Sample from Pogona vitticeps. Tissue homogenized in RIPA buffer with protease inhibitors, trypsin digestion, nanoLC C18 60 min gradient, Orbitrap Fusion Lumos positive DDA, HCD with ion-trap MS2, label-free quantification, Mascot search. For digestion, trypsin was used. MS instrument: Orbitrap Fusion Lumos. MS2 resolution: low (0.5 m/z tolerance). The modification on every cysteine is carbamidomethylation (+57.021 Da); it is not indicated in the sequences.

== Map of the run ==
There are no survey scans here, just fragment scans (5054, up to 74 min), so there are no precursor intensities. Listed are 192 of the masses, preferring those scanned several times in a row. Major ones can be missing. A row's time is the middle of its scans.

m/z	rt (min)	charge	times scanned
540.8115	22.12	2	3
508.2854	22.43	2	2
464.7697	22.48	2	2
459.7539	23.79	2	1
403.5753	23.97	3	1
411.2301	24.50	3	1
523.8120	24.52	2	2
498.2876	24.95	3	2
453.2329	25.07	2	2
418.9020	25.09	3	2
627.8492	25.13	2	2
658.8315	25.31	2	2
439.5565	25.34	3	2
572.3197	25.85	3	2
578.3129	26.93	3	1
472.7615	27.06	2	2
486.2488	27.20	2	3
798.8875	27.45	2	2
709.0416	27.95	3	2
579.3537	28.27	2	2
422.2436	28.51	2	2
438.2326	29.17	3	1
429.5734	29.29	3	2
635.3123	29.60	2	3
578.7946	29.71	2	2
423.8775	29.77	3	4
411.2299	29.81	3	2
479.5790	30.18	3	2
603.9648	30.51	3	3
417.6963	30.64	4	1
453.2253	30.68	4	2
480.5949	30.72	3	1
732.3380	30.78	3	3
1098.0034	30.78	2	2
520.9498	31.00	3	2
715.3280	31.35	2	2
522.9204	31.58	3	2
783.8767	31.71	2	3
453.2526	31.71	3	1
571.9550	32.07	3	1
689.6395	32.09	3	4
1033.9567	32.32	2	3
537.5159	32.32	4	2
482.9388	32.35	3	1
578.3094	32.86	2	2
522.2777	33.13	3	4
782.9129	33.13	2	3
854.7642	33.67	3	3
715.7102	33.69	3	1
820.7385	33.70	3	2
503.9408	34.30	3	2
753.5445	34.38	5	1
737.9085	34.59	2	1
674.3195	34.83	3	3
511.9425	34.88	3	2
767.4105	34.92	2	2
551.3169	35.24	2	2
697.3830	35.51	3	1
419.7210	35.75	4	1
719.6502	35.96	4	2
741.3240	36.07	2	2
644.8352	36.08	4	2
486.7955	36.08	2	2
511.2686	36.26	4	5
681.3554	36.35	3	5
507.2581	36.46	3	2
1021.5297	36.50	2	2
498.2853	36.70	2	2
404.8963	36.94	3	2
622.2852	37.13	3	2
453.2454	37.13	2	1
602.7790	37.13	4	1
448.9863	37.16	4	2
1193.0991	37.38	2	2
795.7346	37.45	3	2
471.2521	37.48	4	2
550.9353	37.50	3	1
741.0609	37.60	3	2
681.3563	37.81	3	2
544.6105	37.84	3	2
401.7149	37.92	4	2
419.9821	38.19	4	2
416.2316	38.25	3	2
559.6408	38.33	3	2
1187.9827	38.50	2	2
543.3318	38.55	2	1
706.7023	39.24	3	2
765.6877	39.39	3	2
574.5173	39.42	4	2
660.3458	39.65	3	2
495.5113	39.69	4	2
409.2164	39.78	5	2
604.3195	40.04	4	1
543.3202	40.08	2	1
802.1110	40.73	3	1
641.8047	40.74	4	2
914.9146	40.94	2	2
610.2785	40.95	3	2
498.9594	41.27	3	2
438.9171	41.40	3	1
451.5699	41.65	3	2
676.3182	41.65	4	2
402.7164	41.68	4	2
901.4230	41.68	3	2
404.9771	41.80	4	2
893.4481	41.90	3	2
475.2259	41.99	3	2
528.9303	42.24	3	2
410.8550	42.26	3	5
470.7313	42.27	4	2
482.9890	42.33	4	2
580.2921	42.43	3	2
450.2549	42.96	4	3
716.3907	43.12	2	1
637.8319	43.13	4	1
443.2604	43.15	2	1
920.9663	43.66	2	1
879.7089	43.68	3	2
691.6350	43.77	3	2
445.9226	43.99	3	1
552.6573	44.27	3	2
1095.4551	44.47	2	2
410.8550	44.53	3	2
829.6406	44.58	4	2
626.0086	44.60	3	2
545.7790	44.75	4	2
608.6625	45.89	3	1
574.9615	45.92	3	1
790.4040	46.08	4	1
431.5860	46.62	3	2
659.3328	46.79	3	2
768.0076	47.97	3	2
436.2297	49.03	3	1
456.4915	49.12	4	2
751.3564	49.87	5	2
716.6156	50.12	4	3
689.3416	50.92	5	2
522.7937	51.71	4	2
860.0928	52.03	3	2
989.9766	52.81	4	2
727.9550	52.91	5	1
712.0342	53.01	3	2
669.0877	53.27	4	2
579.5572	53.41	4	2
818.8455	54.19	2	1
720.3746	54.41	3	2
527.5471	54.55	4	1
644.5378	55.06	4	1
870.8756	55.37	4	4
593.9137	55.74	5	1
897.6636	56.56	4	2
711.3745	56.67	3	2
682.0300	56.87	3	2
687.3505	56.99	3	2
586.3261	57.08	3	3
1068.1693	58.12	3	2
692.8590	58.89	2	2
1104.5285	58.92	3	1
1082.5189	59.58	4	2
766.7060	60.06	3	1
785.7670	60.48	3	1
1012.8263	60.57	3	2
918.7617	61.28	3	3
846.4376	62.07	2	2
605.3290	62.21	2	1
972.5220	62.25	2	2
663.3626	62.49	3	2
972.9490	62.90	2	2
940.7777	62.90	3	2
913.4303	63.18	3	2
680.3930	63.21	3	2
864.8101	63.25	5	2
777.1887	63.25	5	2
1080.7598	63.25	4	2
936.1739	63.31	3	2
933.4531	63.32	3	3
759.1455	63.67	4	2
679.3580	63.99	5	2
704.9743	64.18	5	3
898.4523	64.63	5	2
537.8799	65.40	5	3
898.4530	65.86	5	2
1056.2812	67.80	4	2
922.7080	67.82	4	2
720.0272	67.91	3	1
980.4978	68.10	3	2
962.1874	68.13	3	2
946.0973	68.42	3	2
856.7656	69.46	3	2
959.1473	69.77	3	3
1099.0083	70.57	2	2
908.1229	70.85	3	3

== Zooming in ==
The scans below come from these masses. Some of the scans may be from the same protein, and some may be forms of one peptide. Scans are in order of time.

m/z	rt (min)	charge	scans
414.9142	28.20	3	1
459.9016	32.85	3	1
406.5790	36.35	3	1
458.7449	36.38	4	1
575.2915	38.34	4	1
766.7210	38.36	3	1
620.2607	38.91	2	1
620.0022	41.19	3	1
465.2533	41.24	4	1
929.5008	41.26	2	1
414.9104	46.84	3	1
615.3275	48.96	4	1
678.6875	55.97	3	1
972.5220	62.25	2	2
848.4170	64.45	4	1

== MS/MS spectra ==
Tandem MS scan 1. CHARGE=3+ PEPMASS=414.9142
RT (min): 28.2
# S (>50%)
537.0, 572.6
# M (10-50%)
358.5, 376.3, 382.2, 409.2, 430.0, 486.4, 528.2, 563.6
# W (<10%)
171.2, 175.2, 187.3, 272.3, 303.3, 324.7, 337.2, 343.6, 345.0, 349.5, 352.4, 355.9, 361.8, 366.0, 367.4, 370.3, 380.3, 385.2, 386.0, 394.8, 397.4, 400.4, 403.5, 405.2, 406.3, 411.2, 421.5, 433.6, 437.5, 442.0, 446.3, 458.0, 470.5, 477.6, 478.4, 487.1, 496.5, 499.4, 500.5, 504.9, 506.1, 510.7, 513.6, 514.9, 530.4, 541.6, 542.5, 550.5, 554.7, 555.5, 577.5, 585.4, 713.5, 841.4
Matched peaks: {"y9++": 537.0, "y10++": 572.6, "y7++": 430.0, "y10+++": 382.2, "y8++": 486.4, "y10-H2O++": 563.6, "p-H2O+++": 409.2, "y9+++": 358.5, "y9-H2O++ or y9-NH3++": 528.2, "y6++": 366.0, "b2": 171.2, "b4": 385.2, "y4": 446.3, "b3": 272.3, "b4 iso1": 386.0}
Potential peptides:
* VATIKQRPSSR 0.99
Protein: SH3 and multiple ankyrin repeat domains protein 2 isoform X1 (SHANK2, A0ABM5F9E4)

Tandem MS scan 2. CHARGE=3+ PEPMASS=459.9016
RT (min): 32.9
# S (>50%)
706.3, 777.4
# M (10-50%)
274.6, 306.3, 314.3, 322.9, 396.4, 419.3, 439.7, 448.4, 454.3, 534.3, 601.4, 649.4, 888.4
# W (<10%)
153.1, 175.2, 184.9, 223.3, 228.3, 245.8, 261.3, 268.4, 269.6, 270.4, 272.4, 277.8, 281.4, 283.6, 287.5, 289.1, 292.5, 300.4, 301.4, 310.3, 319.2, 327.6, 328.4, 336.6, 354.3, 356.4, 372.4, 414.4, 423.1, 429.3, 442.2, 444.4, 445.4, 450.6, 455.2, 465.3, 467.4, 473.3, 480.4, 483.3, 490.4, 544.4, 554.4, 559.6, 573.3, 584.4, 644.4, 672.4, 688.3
Matched peaks: {"y6": 706.3, "y7": 777.4, "p-H2O+++": 454.3, "y4": 534.3, "y5": 649.4, "y3": 419.3, "y2": 306.3, "b5": 601.4, "y8-NH3": 888.4, "y8-H2O++": 444.4, "b9++": 480.4, "y1": 175.2, "b4": 473.3, "y6-H2O": 688.3, "y2-NH3": 289.1, "b6": 672.4, "b3": 372.4}
Potential peptides:
* RKSTQAGDDLMR 0.99
Protein: Growth arrest-specific protein 7 isoform X1 (GAS7, A0ABM5FMA3)

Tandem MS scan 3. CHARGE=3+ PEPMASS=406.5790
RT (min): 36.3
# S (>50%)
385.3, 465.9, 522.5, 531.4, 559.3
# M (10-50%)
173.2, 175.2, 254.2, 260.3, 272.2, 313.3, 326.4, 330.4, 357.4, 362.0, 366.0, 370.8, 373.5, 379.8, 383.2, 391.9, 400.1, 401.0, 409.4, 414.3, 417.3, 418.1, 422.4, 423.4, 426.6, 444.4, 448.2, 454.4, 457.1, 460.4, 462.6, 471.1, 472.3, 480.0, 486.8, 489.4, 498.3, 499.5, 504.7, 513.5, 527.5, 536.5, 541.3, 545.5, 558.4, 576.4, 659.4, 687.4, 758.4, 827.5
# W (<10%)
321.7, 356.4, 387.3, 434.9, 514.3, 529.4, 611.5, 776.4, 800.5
Matched peaks: {"y5 or y10++": 531.4, "b3": 385.3, "b5": 559.3, "b7-H2O++": 370.8, "p-H2O+++": 401.0, "y4": 460.4, "b9++": 480.0, "b8++": 423.4, "b6": 687.4, "b5-H2O": 541.3, "b7++": 379.8, "y8++": 417.3, "y2": 260.3, "y6": 659.4, "b7": 758.4, "b10-H2O++": 527.5, "b10++": 536.5, "b8-H2O": 827.5, "y6++": 330.4}
Potential peptides:
* RIDSSKASLLK 0.99
Protein: Acyl-coenzyme A thioesterase 9, mitochondrial isoform X1 (ACOT9, A0A6J0TFA7)

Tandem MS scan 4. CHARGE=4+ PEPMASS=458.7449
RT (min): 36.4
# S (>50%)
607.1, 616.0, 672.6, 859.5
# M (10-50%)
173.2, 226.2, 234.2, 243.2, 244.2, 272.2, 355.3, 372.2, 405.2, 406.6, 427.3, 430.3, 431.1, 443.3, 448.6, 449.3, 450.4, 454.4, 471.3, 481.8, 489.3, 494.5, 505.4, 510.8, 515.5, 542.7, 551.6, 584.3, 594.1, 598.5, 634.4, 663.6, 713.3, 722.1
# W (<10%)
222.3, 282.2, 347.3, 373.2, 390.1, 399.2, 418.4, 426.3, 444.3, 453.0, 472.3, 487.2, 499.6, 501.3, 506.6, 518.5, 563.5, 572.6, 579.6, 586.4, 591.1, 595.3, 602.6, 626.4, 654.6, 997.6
Matched peaks: {"y12++": 672.6, "y11++": 616.0, "y8": 859.5, "y11-H2O++": 607.1, "y10++": 551.6, "b4-H2O": 471.3, "p-H2O++++": 454.4, "y2": 234.2, "y8++": 430.3, "b3-H2O": 372.2, "y13++": 722.1, "y5": 505.4, "b5-H2O": 584.3, "b4": 489.3, "y6": 634.4, "y9++": 494.5, "b2-NH3": 272.2, "b4-H2O iso1": 472.3, "y3": 347.3, "y4": 418.4, "b3": 390.1, "b8++": 487.2, "b10-H2O++": 591.1}
Potential peptides:
* QCTVLENKPKESALSK 0.99
Protein: Protein phosphatase 1 regulatory subunit 1B (PPP1R1B, A0A6J0U2M2)

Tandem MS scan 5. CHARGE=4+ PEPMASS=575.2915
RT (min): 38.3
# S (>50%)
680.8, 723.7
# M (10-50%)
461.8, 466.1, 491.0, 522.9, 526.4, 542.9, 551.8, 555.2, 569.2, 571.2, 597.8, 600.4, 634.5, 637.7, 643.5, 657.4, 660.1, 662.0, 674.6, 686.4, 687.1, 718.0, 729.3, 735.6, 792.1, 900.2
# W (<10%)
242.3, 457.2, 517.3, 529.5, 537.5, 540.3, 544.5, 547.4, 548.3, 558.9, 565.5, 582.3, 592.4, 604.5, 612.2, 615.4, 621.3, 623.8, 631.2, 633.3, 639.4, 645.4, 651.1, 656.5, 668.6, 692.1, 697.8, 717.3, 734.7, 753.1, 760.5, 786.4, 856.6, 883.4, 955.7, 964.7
Matched peaks: {"y17-H2O+++ or y17-NH3+++": 680.8, "y12++": 735.6, "y15++": 900.2, "y18+++": 729.3, "y15+++": 600.4, "y13++": 792.1, "y16+++": 643.5, "b5-H2O": 569.2, "y11+++": 461.8, "y16++": 964.7, "y11++": 692.1, "y10++": 623.8, "b2": 242.3, "y6": 760.5, "y5": 645.4, "y4": 517.3, "y14++": 856.6}
Potential peptides:
* IQEESELSHKEEVDKLQEK 0.99
Protein: Neurabin-2 isoform X1 (PPP1R9B, A0A6J0TRQ9)

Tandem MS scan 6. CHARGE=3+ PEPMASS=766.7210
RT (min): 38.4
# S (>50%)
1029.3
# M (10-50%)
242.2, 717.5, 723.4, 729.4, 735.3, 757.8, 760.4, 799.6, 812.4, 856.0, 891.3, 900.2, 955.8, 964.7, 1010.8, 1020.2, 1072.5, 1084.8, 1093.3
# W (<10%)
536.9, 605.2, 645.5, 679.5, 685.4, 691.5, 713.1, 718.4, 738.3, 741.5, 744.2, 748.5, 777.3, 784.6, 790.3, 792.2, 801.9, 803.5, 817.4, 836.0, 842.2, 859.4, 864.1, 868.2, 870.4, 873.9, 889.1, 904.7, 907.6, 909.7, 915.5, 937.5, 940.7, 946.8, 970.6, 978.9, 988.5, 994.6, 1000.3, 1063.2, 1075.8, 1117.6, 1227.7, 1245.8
Same neutral mass as scan 5, at another charge and at about the same time. The peaks in common include that scan's b2, y5, y6, y12++, y13++, y15++, y16++ and y18+++.
Matched peaks: {"y17++": 1029.3, "y18-H2O+++ or y18-NH3+++": 723.4, "y17-H2O++": 1020.2, "y15++": 900.2, "y16++": 964.7, "y6": 760.4, "y18++": 1093.3, "y18+++": 729.4, "b2": 242.2, "y12++": 735.3, "b7-NH3": 812.4, "y13++": 792.2, "y9": 1117.6, "y8-H2O": 970.6, "y8": 988.5, "y5": 645.5, "y7": 859.4, "y10-H2O": 1227.7, "y10": 1245.8}
Potential peptides:
* IQEESELSHKEEVDKLQEK 0.99
Protein: Neurabin-2 isoform X1 (PPP1R9B, A0A6J0TRQ9)

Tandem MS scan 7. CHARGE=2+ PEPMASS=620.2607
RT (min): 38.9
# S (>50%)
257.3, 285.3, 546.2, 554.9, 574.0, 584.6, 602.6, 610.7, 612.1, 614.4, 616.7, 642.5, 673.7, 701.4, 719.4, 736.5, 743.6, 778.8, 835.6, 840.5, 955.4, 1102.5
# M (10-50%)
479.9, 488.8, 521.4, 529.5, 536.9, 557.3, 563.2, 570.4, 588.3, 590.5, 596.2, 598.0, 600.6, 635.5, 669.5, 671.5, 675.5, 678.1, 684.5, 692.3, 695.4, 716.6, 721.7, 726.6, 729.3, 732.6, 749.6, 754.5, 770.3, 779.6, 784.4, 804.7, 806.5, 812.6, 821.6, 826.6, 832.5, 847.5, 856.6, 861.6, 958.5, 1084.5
Matched peaks: {"b6": 719.4, "y8": 955.4, "y9": 1102.5, "b2": 285.3, "a2": 257.3, "y7": 840.5, "b5": 588.3, "b7": 847.5, "y4": 521.4}
Potential peptides:
* HFDSTMKENM 0.99
Protein: Acyl-coenzyme A thioesterase 9, mitochondrial isoform X1 (ACOT9, A0A6J0TFA7)

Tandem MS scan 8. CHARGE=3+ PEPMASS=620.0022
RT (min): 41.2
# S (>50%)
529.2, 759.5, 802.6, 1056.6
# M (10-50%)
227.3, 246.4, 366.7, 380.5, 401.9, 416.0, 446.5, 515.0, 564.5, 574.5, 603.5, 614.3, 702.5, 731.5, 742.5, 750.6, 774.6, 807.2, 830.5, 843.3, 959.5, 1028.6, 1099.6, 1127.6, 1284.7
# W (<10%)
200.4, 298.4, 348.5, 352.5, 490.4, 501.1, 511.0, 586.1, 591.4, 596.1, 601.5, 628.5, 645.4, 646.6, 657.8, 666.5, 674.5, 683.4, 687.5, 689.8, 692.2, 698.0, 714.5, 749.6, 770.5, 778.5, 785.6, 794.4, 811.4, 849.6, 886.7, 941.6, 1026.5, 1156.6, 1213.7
Matched peaks: {"b7": 802.6, "y11++": 529.2, "y11": 1056.6, "y8": 759.5, "b6": 731.5, "y9": 830.5, "b9": 1028.6, "y9++": 416.0, "p-H2O+++": 614.3, "b16++": 807.2, "a7": 774.6, "b5": 603.5, "y10": 959.5, "y7": 702.5, "y12++": 564.5, "y2": 246.4, "y5": 574.5, "y8++": 380.5, "b6++": 366.7, "y4": 446.5, "y12": 1127.6, "b13": 1284.7, "b7++": 401.9, "b10": 1099.6, "b15++ or y8-NH3": 742.5, "b9++": 515.0, "b4": 490.4, "b7-NH3": 785.6, "b11": 1156.6, "b6-NH3": 714.5, "y10-H2O": 941.6, "y15-H2O++": 749.6, "b12": 1213.7, "y6": 645.4, "y17+++": 591.4, "b14-H2O++": 698.0}
Potential peptides:
* SRVFLQAPEAGGAKAEAR 0.99
Protein: Neurabin-2 isoform X1 (PPP1R9B, A0A6J0TRQ9)

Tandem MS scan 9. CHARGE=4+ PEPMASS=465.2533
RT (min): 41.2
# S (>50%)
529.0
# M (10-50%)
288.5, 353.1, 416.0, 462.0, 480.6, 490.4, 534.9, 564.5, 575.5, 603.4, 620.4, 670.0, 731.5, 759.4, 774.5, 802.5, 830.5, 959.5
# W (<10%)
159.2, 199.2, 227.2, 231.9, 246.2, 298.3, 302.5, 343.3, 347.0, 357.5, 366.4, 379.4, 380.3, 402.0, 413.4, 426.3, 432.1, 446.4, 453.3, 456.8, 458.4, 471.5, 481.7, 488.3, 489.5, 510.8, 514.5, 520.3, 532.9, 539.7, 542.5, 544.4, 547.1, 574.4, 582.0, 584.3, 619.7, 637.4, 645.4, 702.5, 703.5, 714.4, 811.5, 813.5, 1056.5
The same neutral mass as scan 8, at another charge and at about the same time. Recurring here: scan 8's y8, y8++, y9, y9++, y10, y11, y11++ and y12++.
Matched peaks: {"y11++": 529.0, "y11+++": 353.1, "y12++": 564.5, "b5": 603.4, "b6": 731.5, "y9++": 416.0, "y9": 830.5, "b4": 490.4, "y10++": 480.6, "y8": 759.4, "b7": 802.5, "y10": 959.5, "a7": 774.5, "a5": 575.5, "b2-NH3": 227.2, "y2": 246.2, "y4": 446.4, "y7": 702.5, "y8++": 380.3, "y5": 574.4, "b6-NH3": 714.4, "y11": 1056.5, "y6": 645.4, "b3": 343.3, "y7 iso1": 703.5, "y9-NH3": 813.5}
Potential peptides:
* SRVFLQAPEAGGAKAEAR 0.99
Protein: Neurabin-2 isoform X1 (PPP1R9B, A0A6J0TRQ9)

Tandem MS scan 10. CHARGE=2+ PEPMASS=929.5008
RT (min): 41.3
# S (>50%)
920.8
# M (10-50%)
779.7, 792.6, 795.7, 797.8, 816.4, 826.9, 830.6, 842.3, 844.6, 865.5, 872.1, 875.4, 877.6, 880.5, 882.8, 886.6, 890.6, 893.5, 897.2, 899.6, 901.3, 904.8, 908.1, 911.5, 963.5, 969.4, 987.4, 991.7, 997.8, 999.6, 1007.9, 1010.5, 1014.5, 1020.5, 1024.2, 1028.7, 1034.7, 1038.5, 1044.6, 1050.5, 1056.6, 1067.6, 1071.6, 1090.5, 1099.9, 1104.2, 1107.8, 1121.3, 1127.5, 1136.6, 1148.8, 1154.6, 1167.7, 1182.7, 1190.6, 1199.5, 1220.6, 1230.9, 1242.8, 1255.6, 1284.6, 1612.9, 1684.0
The same neutral mass as scan 8, at another charge and at about the same time. Shared peaks include that scan's b9, b13, y9, y11 and y12.
Matched peaks: {"p-H2O++": 920.8, "b8": 899.6, "y11": 1056.6, "b16": 1612.9, "b9": 1028.7, "y12": 1127.5, "y9": 830.6, "b9-H2O": 1010.5, "b13": 1284.6, "y13": 1255.6, "b17": 1684.0}
Potential peptides:
* SRVFLQAPEAGGAKAEAR 0.99
Protein: Neurabin-2 isoform X1 (PPP1R9B, A0A6J0TRQ9)

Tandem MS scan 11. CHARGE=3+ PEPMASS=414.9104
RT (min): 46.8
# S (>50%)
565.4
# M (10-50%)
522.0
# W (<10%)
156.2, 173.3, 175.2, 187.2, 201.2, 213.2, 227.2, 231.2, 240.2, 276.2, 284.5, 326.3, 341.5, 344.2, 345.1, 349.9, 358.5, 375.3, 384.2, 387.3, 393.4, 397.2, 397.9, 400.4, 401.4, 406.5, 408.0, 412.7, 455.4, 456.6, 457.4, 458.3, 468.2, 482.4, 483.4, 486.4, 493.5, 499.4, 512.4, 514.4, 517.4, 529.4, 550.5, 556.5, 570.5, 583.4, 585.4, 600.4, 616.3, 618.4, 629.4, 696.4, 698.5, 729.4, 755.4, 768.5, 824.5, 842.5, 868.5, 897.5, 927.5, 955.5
Matched peaks: {"y10++": 565.4, "y9++": 522.0, "y7++": 457.4, "y1": 175.2, "y4": 514.4, "y6++": 393.4, "b9": 955.5, "b8": 842.5, "y3": 401.4, "y5": 629.4, "b7": 729.4}
Potential peptides:
* LSGAERDLILR 0.99
Protein: Kelch repeat and BTB domain-containing protein 11 isoform X1 (KBTBD11, A0ABM5GGL3)

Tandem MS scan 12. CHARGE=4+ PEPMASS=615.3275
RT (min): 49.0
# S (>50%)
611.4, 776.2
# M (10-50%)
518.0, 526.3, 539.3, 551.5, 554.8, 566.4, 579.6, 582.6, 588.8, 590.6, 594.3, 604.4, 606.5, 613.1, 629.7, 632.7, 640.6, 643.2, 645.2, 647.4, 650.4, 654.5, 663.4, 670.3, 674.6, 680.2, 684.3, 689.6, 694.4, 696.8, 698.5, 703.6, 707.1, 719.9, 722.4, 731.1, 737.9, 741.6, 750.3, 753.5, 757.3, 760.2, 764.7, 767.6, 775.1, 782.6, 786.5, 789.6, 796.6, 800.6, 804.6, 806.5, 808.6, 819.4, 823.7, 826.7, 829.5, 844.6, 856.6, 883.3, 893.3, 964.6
Matched peaks: {"y13++": 776.2, "y5": 611.4, "y13+++": 518.0, "b6": 694.4, "y14++": 826.7, "y6": 698.5, "b13++": 760.2, "b4": 526.3, "y15++": 883.3}
Potential peptides:
* PHQYPALTPEQKKELSDIAHR 0.90
Protein: Fructose-bisphosphate aldolase (ALDOA, A0A6J0U140)

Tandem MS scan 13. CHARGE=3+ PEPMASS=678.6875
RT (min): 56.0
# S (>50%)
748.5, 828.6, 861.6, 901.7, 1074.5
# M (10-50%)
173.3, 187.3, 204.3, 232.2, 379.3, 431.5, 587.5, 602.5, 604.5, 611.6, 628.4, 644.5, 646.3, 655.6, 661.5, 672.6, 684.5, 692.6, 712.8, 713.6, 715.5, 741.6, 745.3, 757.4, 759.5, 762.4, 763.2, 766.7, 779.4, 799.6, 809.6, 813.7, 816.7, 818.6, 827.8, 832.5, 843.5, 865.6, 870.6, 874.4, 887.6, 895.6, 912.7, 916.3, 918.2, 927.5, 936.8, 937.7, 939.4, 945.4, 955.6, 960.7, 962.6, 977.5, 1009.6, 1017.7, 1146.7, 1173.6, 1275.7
Matched peaks: {"y6": 748.5, "y7": 861.6, "b10": 1074.5, "y8": 960.7, "b11": 1173.6, "y10": 1146.7, "y16++": 918.2, "y5": 661.5, "y13++ or b7": 759.5, "b9": 945.4, "b6": 646.3, "y7++": 431.5, "b6-H2O": 628.4, "y11": 1275.7, "b11++": 587.5}
Potential peptides:
* AKDDSELEGEVISCLKLK 0.95
Protein: Golgi apparatus protein 1 (GLG1, A0ABM5EUT9)

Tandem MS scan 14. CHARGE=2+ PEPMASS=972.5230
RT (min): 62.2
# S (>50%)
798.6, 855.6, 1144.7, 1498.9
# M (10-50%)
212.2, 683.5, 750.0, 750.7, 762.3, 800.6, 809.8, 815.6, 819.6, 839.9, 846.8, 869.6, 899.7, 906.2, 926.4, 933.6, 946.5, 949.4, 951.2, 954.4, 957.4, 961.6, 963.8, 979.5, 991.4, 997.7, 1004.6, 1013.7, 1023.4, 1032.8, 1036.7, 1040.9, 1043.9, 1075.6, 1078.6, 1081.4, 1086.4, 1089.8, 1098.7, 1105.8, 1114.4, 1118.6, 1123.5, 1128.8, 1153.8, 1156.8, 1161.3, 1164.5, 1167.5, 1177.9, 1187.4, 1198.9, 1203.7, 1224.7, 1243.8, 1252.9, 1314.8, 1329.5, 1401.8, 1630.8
Matched peaks: {"y16++": 855.6, "y14": 1498.9, "y10": 1144.7, "y7": 798.6, "y11": 1243.8, "y8": 869.6, "b10": 1075.6, "p-H2O++": 963.8, "y9": 997.7, "y14++": 750.0, "y12": 1314.8, "y13": 1401.8, "b8 or b15++": 800.6, "y6-H2O or b7-H2O": 683.5}
Potential peptides:
* FSPNPSAVFQAPSRILNV 0.99
Protein: MAP6 domain-containing protein 1 (MAP6D1, A0ABM5G2G6)

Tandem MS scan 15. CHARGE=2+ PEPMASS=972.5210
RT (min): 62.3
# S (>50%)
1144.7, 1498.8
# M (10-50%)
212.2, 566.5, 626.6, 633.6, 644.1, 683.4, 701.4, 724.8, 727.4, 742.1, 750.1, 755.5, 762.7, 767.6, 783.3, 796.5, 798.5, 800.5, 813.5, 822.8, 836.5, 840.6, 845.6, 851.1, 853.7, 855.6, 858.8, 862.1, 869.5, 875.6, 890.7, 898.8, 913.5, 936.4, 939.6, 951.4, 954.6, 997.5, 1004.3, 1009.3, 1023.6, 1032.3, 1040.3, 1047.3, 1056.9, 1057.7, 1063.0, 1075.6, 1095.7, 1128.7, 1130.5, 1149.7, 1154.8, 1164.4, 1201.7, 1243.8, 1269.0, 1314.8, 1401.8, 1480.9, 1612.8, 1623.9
The same precursor as scan 14 and at about the same time. Shared peaks include scan 14's y9, y10, y11, y12, y13, y14, y14++ and y16++.
Matched peaks: {"y14": 1498.8, "y10": 1144.7, "y11": 1243.8, "y7": 798.5, "y16++": 855.6, "y8": 869.5, "y9": 997.5, "y12": 1314.8, "y14++": 750.1, "y13": 1401.8, "b8 or b15++": 800.5, "y15": 1612.8, "y6 or b7": 701.4, "b7-H2O or y6-H2O": 683.4, "b10": 1075.6, "b8-NH3": 783.3}
Potential peptides:
* FSPNPSAVFQAPSRILNV 0.99
Protein: MAP6 domain-containing protein 1 (MAP6D1, A0ABM5G2G6)

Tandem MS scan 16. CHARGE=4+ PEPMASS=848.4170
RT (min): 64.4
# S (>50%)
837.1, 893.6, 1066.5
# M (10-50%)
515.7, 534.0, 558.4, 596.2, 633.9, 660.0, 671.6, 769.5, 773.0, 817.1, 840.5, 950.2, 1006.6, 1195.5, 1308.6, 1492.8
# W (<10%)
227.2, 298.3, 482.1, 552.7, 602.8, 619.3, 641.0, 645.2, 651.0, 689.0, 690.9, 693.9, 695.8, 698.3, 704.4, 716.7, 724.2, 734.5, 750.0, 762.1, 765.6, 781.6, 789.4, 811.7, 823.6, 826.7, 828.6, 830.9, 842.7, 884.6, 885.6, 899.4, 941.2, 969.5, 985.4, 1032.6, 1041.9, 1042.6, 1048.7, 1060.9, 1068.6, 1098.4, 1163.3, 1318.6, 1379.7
Matched peaks: {"y9": 1066.5, "b17++": 893.6, "b16++": 837.1, "b17+++": 596.2, "b18++": 950.2, "y10": 1195.5, "b13++": 660.0, "b16+++": 558.4, "b15++": 773.0, "b18+++": 633.9, "y11": 1308.6, "b15+++": 515.7, "b19++": 1006.6, "y7": 840.5, "y13": 1492.8, "y9++": 534.0, "y6": 769.5, "b19+++": 671.6, "y12": 1379.7, "y5": 698.3, "b13": 1318.6, "b22++": 1163.3, "y8": 969.5, "b12++": 602.8}
Potential peptides:
* HAAYKAGMASSENPEQLIIALEPEAASIYCR 0.90
Protein: Heat shock 70 kDa protein 12A isoform X1 (HSPA12A, A0ABM5G1R5)

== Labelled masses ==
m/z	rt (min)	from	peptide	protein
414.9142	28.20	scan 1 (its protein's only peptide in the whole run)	VATIKQRPSSR	SHANK2 (rests on one peptide)
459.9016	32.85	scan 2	RKSTQAGDDLMR	GAS7
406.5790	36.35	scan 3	RIDSSKASLLK	ACOT9
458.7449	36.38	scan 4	QCTVLENKPKESALSK	PPP1R1B
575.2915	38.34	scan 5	IQEESELSHKEEVDKLQEK	PPP1R9B
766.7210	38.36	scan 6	IQEESELSHKEEVDKLQEK	PPP1R9B
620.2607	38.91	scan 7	HFDSTMKENM	ACOT9
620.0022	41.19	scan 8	SRVFLQAPEAGGAKAEAR	PPP1R9B
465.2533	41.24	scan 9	SRVFLQAPEAGGAKAEAR	PPP1R9B
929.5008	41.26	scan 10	SRVFLQAPEAGGAKAEAR	PPP1R9B
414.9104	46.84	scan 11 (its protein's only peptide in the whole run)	LSGAERDLILR	KBTBD11 (rests on one peptide)
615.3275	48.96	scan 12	PHQYPALTPEQKKELSDIAHR	ALDOA
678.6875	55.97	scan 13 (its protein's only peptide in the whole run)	AKDDSELEGEVISCLKLK	GLG1 (rests on one peptide)
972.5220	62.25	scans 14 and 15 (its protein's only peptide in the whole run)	FSPNPSAVFQAPSRILNV	MAP6D1 (rests on one peptide)
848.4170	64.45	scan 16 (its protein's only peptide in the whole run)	HAAYKAGMASSENPEQLIIALEPEAASIYCR	HSPA12A (rests on one peptide)

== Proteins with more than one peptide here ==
- Scans 3 and 7: 2 peptides of Acyl-coenzyme A thioesterase 9, mitochondrial isoform X1 (ACOT9, A0A6J0TFA7). These scans cover residues 245-255 and 426-435 of its 435 residues.
- Scans 5, 6, 8, 9 and 10: 2 peptides of Neurabin-2 isoform X1 (PPP1R9B, A0A6J0TRQ9). These scans cover residues 251-268 and 816-834 of its 851 residues.